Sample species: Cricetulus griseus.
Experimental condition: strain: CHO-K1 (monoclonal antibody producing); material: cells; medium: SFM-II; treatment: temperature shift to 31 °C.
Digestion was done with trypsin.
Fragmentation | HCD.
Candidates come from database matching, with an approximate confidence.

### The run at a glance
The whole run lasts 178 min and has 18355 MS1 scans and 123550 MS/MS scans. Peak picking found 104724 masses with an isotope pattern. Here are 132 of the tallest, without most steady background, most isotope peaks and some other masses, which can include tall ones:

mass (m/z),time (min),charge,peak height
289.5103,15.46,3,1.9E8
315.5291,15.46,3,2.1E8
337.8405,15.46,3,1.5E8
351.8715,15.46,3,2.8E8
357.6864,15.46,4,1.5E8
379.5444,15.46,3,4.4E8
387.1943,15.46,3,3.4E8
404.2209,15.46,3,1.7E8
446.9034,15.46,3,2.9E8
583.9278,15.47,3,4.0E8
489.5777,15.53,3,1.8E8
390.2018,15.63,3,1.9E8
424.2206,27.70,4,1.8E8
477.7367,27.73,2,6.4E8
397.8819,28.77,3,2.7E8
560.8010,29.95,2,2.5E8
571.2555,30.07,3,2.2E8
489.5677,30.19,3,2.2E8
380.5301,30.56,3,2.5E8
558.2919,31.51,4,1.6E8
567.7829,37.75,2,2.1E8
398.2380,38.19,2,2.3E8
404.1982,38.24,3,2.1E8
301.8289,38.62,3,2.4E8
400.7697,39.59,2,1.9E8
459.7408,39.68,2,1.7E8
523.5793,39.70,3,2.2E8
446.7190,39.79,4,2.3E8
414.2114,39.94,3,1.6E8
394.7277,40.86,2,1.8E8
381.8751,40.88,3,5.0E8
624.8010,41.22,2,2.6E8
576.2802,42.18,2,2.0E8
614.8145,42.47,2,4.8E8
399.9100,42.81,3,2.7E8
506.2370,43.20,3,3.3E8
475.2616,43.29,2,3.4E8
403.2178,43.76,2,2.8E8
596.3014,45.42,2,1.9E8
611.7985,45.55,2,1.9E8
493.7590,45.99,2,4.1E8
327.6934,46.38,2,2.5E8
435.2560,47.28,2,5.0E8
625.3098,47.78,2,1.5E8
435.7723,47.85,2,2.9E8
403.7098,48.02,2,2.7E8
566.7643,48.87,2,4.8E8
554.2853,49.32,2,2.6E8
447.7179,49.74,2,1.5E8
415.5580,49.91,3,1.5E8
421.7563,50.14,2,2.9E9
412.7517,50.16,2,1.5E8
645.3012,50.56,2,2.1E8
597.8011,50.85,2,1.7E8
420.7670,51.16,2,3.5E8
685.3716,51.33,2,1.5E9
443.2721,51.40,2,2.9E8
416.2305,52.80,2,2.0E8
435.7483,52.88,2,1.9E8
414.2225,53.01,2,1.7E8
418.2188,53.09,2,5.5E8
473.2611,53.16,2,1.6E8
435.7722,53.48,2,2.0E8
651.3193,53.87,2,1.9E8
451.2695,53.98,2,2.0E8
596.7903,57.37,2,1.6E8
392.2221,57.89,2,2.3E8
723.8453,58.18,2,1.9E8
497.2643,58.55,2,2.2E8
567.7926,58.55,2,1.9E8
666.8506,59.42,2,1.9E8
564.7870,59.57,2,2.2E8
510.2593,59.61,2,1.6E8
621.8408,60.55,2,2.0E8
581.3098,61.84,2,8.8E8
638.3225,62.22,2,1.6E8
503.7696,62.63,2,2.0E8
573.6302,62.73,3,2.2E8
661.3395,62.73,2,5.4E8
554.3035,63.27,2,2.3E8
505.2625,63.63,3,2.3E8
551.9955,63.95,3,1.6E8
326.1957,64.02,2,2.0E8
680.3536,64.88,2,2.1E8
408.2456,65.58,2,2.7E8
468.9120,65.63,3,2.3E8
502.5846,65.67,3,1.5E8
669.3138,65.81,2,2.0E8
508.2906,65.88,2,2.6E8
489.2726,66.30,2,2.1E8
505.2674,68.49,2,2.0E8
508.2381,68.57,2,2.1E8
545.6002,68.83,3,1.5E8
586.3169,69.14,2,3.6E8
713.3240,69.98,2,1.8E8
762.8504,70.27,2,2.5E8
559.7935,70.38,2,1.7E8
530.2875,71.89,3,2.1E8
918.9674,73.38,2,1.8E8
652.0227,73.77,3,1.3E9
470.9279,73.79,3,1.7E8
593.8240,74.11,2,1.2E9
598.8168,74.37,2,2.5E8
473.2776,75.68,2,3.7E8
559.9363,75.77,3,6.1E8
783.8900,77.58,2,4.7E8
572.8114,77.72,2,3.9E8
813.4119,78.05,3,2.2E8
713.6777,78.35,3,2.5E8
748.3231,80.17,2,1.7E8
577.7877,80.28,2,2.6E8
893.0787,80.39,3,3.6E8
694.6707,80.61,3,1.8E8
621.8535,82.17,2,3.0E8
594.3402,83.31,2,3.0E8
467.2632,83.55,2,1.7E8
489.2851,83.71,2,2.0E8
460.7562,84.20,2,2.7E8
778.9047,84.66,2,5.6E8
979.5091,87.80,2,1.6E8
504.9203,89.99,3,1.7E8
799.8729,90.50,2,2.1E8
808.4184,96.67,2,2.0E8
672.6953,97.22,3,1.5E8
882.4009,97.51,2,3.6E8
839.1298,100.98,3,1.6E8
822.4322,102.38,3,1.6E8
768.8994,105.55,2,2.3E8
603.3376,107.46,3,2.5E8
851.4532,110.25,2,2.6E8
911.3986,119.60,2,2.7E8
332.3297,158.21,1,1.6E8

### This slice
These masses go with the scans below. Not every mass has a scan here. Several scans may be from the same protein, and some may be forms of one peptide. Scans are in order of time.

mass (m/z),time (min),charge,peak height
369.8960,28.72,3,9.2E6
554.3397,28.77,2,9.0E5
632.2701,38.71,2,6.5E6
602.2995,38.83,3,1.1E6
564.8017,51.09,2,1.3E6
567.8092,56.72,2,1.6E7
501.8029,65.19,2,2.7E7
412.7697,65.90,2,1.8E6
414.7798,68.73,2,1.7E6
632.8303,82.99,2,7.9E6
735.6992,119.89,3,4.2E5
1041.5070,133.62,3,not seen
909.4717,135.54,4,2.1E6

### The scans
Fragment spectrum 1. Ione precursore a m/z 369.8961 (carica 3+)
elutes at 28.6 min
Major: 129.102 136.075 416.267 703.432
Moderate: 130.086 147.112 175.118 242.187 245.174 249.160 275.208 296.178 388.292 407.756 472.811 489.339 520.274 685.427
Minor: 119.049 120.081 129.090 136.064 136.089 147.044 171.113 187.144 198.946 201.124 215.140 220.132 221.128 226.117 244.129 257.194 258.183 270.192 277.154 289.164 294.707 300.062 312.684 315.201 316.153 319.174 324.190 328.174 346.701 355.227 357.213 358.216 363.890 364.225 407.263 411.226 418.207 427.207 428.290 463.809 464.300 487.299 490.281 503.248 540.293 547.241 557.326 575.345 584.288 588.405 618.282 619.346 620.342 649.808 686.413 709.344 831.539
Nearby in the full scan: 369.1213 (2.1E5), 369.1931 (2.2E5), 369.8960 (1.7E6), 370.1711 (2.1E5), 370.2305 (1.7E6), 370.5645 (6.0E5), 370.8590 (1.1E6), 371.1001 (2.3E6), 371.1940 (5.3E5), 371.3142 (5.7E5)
Annotated peaks: 147.11: y1 +K | 275.21: y2 +K | 388.29: y3 +L | 489.34: y4 +T | 245.17: y4(2+) | 588.41: y5 +V | 294.71: y5(2+) | 703.43: y6 +D | 831.54: y7 +K | 416.27: y7(2+) | 472.81: y8(2+) +L | 277.15: b2 +YL | 520.27: b4 +KD | 619.35: b5 +V | 129.10: y1-18 | 130.09: y1-17 | 258.18: y2-17 | 685.43: y6-18 | 686.41: y6-17 | 407.26: y7-18(2+) | 407.76: y7-17(2+) | 463.81: y8-18(2+) | 464.30: y8-17(2+) | 503.25: b4-17 | 249.16: a2 | 363.89: precursor-18(3+) | 364.23: precursor-17(3+) | 187.14: internal TL-28 | 201.12: internal VT | 215.14: internal TL | 242.19: internal LK | 244.13: internal KD | 316.15: internal DVT | 357.21: internal LKD | 136.08: Imm-Y
ID: YLKDVTLKK
Conf.: 99%

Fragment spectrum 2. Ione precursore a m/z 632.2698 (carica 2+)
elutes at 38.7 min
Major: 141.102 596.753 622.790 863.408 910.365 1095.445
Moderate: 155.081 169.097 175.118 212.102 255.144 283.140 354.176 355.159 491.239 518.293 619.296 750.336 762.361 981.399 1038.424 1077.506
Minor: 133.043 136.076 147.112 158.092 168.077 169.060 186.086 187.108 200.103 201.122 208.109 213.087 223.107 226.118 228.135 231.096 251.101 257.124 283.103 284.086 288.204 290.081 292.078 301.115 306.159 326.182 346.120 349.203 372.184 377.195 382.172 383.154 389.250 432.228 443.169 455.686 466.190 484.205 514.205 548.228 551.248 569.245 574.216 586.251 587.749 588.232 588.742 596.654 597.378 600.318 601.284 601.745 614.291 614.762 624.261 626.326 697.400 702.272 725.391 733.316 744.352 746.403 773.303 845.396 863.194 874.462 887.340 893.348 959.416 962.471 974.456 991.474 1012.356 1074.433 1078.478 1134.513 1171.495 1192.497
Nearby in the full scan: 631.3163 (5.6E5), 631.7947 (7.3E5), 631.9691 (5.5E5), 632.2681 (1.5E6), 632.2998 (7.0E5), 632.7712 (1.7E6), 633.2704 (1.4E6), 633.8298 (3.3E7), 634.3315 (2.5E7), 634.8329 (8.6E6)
Annotated peaks: 175.12: y1 +R | 306.16: y2 +M | 377.20: y3 +A | 491.24: y4 +N | 619.30: y5 +Q | 750.34: y6 +M | 910.37: y7 +C[Carbamidomethyl] | 455.69: y7(2+) | 981.40: y8 +A | 1038.42: y9 +G | 1095.45: y10 +G | 548.23: y10(2+) | 1192.50: y11 +P | 596.75: y11(2+) | 169.10: b2 +AP | 226.12: b3 +G | 283.14: b4 +G | 354.18: b5 +A | 514.21: b6 +C[Carbamidomethyl] | 773.30: b8 +MQ | 887.34: b9 +N | 158.09: y1-17 | 733.32: y6-17 | 208.11: b3-18 | 141.10: a2 | 255.14: a4 | 326.18: a5 | 155.08: internal PG | 186.09: internal NA | 212.10: internal PGG | 292.08: internal C[Carbamidomethyl]M | 443.17: internal PGGAC[Carbamidomethyl] | 133.04: Imm-C(cam)
ID: APGGAC[Carbamidomethyl]MQNAMR
Conf.: 99%

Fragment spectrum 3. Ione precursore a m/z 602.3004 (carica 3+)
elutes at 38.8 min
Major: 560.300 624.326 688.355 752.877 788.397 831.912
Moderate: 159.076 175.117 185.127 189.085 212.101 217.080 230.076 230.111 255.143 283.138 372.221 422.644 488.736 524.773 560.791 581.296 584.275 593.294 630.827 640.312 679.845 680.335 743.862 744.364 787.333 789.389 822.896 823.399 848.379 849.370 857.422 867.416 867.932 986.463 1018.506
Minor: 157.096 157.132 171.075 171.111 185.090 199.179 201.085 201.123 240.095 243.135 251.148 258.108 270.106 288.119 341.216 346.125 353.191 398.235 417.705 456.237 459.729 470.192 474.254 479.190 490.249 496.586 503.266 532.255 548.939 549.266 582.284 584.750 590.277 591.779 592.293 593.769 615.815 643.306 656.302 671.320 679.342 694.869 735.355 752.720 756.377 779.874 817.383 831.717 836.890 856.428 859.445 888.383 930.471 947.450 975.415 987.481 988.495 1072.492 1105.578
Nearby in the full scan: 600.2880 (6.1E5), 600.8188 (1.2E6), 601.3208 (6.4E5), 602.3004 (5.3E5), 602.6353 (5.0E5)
Annotated peaks: 175.12: y1 +R | 549.27: y4 +NPY | 353.19: y5(2+) +R | 417.71: y6(2+) +E | 474.25: y7(2+) +I | 524.77: y8(2+) +T | 560.30: y9(2+) +A | 624.33: y10(2+) +Q | 688.36: y11(2+) +Q | 752.88: y12(2+) +E | 788.40: y13(2+) +A | 831.91: y14(2+) +S | 867.42: y15(2+) +A | 230.11: b3 +AAS | 532.26: y4-17 | 817.38: y6-17 | 930.47: y7-17 | 615.82: y10-17(2+) | 679.34: y11-18(2+) | 679.85: y11-17(2+) | 743.86: y12-18(2+) | 744.36: y12-17(2+) | 779.87: y13-17(2+) | 822.90: y14-18(2+) | 823.40: y14-17(2+) | 212.10: b3-18 | 283.14: b4-18 | 159.08: internal AS | 201.09: internal AE | 240.10: internal EQ-18 | 243.14: internal IE | 258.11: internal EQ | 270.11: internal SAE-18 | 288.12: internal SAE
ID: AASAEQQATIERNPYR
Conf.: 99%

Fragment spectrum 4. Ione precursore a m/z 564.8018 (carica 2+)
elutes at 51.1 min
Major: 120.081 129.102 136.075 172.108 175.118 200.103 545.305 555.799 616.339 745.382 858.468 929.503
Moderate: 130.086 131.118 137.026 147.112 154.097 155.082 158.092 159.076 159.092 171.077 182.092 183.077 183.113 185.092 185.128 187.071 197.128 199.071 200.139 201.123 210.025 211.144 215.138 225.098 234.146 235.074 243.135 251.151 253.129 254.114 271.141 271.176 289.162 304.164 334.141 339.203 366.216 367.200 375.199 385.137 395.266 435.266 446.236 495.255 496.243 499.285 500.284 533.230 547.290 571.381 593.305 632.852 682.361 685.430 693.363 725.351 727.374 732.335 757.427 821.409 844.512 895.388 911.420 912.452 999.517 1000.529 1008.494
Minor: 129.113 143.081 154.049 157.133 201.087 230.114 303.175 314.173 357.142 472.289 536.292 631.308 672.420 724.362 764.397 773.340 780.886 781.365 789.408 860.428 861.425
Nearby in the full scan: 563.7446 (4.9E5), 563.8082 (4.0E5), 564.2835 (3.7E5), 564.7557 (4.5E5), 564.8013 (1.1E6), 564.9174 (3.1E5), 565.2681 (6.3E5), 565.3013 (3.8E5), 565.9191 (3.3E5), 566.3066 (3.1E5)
Annotated peaks: 175.12: y1 +R | 304.16: y2 +E | 375.20: y3 +A | 545.31: y5 +GL | 616.34: y6 +A | 745.38: y7 +E | 858.47: y8 +L | 929.50: y9 +A | 200.10: b2 +QA | 271.14: b3 +A | 158.09: y1-17 | 727.37: y7-18 | 182.09: b2-18 | 183.08: b2-17 | 253.13: b3-18 | 254.11: b3-17 | 366.22: b4-18 | 367.20: b4-17 | 495.26: b5-18 | 496.24: b5-17 | 172.11: a2 | 555.80: precursor-18(2+) | 143.08: internal AA | 157.13: internal AL-28 | 185.13: internal AL | 201.09: internal EA | 215.14: internal LE-28 | 243.14: internal LE | 314.17: internal ALE | 129.11: Imm-R
ID: QAALEAGLAER
Conf.: 99%

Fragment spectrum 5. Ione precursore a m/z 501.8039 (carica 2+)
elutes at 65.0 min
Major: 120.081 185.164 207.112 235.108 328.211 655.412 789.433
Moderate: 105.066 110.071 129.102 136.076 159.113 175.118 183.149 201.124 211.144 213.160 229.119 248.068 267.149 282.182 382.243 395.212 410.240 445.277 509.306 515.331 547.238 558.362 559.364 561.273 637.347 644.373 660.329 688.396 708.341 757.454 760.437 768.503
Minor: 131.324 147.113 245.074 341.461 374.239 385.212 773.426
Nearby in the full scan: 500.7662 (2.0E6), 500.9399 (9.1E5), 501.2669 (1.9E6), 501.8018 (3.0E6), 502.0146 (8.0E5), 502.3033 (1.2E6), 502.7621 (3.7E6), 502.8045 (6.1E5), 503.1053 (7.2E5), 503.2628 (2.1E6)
Annotated peaks: 147.11: y1 +K | 374.24: y3 +QV | 445.28: y4 +A | 558.36: y5 +I | 655.41: y6 +P | 328.21: y6(2+) | 768.50: y7 +I | 235.11: b2 +AY | 129.10: y1-18 | 207.11: a2 | 183.15: internal IP-28 | 211.14: internal IP | 282.18: internal PIA | 410.24: internal PIAQ | 509.31: internal PIAQV | 136.08: Imm-Y
ID: AYIPIAQVK
Conf.: 99%

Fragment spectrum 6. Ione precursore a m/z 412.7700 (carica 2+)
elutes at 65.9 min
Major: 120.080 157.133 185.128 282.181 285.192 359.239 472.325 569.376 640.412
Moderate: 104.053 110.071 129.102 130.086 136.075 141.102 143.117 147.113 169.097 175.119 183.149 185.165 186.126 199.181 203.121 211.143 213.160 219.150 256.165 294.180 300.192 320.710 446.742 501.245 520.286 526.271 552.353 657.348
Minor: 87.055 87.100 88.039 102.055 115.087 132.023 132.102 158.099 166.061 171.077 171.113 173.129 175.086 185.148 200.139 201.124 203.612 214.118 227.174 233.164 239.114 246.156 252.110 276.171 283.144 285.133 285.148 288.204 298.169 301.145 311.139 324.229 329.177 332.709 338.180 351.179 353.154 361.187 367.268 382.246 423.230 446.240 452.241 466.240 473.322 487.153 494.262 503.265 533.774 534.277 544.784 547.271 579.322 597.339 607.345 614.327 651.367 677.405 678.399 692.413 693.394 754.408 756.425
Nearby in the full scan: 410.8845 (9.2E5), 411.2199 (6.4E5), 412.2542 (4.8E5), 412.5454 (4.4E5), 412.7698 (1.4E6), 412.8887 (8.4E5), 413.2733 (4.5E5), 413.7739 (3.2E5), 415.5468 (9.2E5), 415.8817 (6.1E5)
Annotated peaks: 175.12: y1 +R | 246.16: y2 +A | 359.24: y3 +L | 472.33: y4 +L | 569.38: y5 +P | 285.19: y5(2+) | 640.41: y6 +A | 320.71: y6(2+) | 185.13: b2 +AL | 256.17: b3 +A | 552.35: y5-17 | 157.13: a2 | 141.10: internal AP-28 | 169.10: internal AP | 183.15: internal PL-28 | 199.18: internal LL-28 | 211.14: internal PL | 227.17: internal LL | 282.18: internal LAP | 324.23: internal PLL
ID: ALAPLLAR
Conf.: 99%

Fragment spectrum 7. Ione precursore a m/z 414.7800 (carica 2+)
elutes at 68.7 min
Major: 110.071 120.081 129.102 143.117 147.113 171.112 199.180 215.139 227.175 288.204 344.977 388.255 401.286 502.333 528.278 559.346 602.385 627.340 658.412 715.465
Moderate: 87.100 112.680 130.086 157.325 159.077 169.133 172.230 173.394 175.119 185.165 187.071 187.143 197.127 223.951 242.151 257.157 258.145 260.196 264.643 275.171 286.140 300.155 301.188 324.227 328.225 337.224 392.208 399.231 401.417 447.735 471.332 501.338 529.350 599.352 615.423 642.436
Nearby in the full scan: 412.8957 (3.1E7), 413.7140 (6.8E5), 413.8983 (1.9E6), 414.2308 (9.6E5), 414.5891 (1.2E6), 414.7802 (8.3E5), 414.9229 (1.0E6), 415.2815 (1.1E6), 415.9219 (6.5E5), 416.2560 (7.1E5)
Annotated peaks: 147.11: y1 +K | 275.17: y2 +Q | 388.26: y3 +L | 501.34: y4 +L | 602.39: y5 +T | 715.47: y6 +L | 227.18: b2 +LL | 328.23: b3 +T | 129.10: y1-18 | 130.09: y1-17 | 258.15: y2-17 | 199.18: a2
ID: LLTLLQK
Conf.: 99%

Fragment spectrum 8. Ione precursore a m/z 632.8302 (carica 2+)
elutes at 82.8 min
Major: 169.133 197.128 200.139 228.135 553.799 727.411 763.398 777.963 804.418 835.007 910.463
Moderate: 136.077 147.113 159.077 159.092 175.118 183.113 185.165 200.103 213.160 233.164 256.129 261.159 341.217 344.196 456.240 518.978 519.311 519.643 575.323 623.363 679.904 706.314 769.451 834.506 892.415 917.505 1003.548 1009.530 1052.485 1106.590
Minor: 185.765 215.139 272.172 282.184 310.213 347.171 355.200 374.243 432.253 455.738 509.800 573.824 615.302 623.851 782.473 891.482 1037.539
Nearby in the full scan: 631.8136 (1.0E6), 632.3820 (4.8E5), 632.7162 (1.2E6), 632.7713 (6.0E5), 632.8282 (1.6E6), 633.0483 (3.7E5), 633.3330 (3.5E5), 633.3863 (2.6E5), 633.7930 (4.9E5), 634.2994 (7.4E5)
Annotated peaks: 147.11: y1 +K | 763.40: y7 | 910.46: y8 +F | 455.74: y8(2+) | 1009.53: y9 +V | 1106.59: y10 +P | 553.80: y10(2+) | 159.08: b2 +SA | 256.13: b3 +P | 355.20: b4 +V | 228.14: a3 | 344.20: internal PVF
ID: SAPVFPESFGVK
Conf.: 90%

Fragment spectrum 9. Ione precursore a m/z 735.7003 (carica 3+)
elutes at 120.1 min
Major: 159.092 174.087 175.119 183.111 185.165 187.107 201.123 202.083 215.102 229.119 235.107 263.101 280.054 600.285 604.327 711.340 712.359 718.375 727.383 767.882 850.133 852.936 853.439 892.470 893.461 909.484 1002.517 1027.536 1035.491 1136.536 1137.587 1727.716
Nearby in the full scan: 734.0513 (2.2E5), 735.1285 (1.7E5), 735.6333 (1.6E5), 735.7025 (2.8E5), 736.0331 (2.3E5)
Annotated peaks: 175.12: y1 +R | 1035.49: y8 | 1136.54: y9 +T | 711.34: y12(2+) +GDL | 767.88: y13(2+) +L | 852.94: y15(2+) +GL | 909.48: y16(2+) +L | 1002.52: y18(2+) +GE | 202.08: b2 +NS | 174.09: a2 | 853.44: y15(2+) isotope
ID: NSGELGLLGDLTHDAIFNYR
Conf.: 90%

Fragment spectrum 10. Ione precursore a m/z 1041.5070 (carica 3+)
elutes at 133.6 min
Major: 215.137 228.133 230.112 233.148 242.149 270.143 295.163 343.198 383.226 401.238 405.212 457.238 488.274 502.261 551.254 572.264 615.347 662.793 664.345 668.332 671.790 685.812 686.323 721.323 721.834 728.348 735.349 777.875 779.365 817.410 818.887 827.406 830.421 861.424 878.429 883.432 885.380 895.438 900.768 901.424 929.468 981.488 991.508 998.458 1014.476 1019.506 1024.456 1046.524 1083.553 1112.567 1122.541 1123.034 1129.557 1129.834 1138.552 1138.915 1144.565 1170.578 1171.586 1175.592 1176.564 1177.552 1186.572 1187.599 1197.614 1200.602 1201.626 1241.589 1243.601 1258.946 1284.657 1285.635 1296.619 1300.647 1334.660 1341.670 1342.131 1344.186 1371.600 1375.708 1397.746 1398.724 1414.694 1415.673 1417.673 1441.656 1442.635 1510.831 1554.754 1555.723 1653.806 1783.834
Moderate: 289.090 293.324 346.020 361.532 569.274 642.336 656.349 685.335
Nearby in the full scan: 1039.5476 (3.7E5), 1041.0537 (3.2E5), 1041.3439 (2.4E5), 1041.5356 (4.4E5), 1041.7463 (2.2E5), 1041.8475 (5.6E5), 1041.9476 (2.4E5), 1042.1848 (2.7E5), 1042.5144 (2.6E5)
Annotated peaks: 295.16: y2 +LY | 885.38: b8 | 998.46: b9 +L | 1241.59: b12 +ATA | 685.81: b13(2+) +E | 1441.66: b14 +A | 721.32: b14(2+) | 1554.75: b15 +L | 777.88: b15(2+) | 1653.81: b16 +V | 827.41: b16(2+) | 1122.54: b21(2+) | 1186.57: b22(2+) +Q | 1243.60: b23(2+) +N | 1414.69: b26(2+) +LTQ | 405.21: y3-18 | 1177.55: b22-18(2+) | 1341.67: b25-18(2+) | 1342.13: b25-17(2+) | 343.20: internal LTQ | 457.24: internal QNLT | 1123.03: b21(2+) isotope
ID: VSDDTVMHLATAEALVEADKFQNLTQLY
Conf.: 90%

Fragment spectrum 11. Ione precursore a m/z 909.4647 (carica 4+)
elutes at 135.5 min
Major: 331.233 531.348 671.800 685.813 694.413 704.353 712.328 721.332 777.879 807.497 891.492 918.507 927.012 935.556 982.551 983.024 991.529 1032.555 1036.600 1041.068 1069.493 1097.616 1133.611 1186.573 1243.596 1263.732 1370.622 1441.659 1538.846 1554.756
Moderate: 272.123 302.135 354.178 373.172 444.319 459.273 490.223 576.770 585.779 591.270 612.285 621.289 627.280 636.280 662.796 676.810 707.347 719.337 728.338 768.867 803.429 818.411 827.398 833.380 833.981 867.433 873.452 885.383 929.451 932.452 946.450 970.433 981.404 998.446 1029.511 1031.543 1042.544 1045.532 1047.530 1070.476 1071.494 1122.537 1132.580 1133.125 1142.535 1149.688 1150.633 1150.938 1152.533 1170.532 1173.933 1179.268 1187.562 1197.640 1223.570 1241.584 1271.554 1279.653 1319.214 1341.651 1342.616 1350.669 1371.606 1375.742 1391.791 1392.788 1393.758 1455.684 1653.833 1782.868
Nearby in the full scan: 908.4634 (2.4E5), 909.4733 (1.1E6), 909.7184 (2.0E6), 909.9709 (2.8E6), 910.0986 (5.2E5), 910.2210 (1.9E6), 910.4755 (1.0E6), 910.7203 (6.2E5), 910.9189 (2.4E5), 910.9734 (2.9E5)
Compared with scan 10, this peptide measures about 512.33 Da heavier. Shared peaks include scan 10's b14(2+), b15, b15(2+), b16, b16(2+), b21(2+), b22(2+) and b23(2+). Moved by the same mass: scan 10's y2 to 807.50 (y7 here).
Annotated peaks: 331.23: y3 +LAK | 444.32: y4 +L | 531.35: y5 +S | 694.41: y6 +Y | 807.50: y7 +L | 935.56: y8 +Q | 1036.60: y9 +T | 1149.69: y10 +L | 1263.73: y11 +N | 1391.79: y12 +Q | 1538.85: y13 +F | 833.98: y14(2+) +K | 891.49: y15(2+) +D | 927.01: y16(2+) +A | 991.53: y17(2+) +E | 1041.07: y18(2+) +V | 1097.62: y19(2+) +L | 1133.13: y20(2+) +A | 1197.64: y21(2+) +E | 1319.21: y24(2+) +ATA | 1375.74: y25(2+) +L | 1179.27: y32(3+) | 302.14: b3 +VSD | 885.38: b8 | 998.45: b9 +L | 1069.49: b10 +A | 1170.53: b11 +T | 585.78: b11(2+) | 1241.58: b12 +A | 621.29: b12(2+) | 1370.62: b13 +E | 685.81: b13(2+) | 1441.66: b14 +A | 721.33: b14(2+) | 1554.76: b15 +L | 777.88: b15(2+) | 1653.83: b16 +V | 827.40: b16(2+) | 1782.87: b17 +E | 1122.54: b21(2+) | 1186.57: b22(2+) +Q | 1243.60: b23(2+) +N | 1350.67: b25(2+) +LT | 459.27: y8-18(2+) | 918.51: y16-17(2+) | 983.02: y17-17(2+) | 1032.56: y18-17(2+) | 1152.53: b11-18 | 576.77: b11-18(2+) | 1223.57: b12-18 | 612.29: b12-18(2+) | 676.81: b13-18(2+) | 712.33: b14-18(2+) | 768.87: b15-18(2+) | 818.41: b16-18(2+) | 1341.65: b25-18(2+) | 272.12: internal AEA | 373.17: internal ATAE | 1392.79: y12 isotope
ID: VSDDTVMHLATAEALVEADKFQNLTQLYSLLAK
Conf.: 99%
Apparently also in the isolation window: QMMEEGFQPQQLFTDLVLTGEER/3 at m/z 909.43, with 490.22: y4 | 591.27: y5 | 704.35: y6 | 803.43: y7 | 1132.58: y10 | 1279.65: y11

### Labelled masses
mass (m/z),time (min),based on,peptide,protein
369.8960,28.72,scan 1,YLKDVTLKK,Large ribosomal subunit protein uL22 (G3HMS8)
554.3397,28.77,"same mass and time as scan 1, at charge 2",YLKDVTLKK,Large ribosomal subunit protein uL22 (G3HMS8)
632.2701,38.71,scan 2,APGGAC[Carbamidomethyl]MQNAMR,Adprh
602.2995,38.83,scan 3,AASAEQQATIERNPYR,Mrps7
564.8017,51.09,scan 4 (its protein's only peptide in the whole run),QAALEAGLAER,Vars2 (rests on one peptide)
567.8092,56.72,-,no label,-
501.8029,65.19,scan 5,AYIPIAQVK,Gpnmb
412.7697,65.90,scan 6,ALAPLLAR,Spr
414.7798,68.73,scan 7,LLTLLQK,Spr
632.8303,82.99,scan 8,SAPVFPESFGVK,Adprh
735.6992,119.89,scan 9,NSGELGLLGDLTHDAIFNYR,C6H19orf48
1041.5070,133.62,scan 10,VSDDTVMHLATAEALVEADKFQNLTQLY,Adprh
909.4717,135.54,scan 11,VSDDTVMHLATAEALVEADKFQNLTQLYSLLAK,Adprh

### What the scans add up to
- Scans 2, 8, 10 and 11: 4 peptides of ADP-ribosylhydrolase ARH1 (Adprh, A0A3L7HTA8). These scans cover residues 58-90, 103-114 and 246-257 of its 362 residues.
- Scans 6 and 7: 2 peptides of Sepiapterin reductase (Spr, A0A8C2LYB3). These scans cover residues 23-30 and 242-248 of its 265 residues.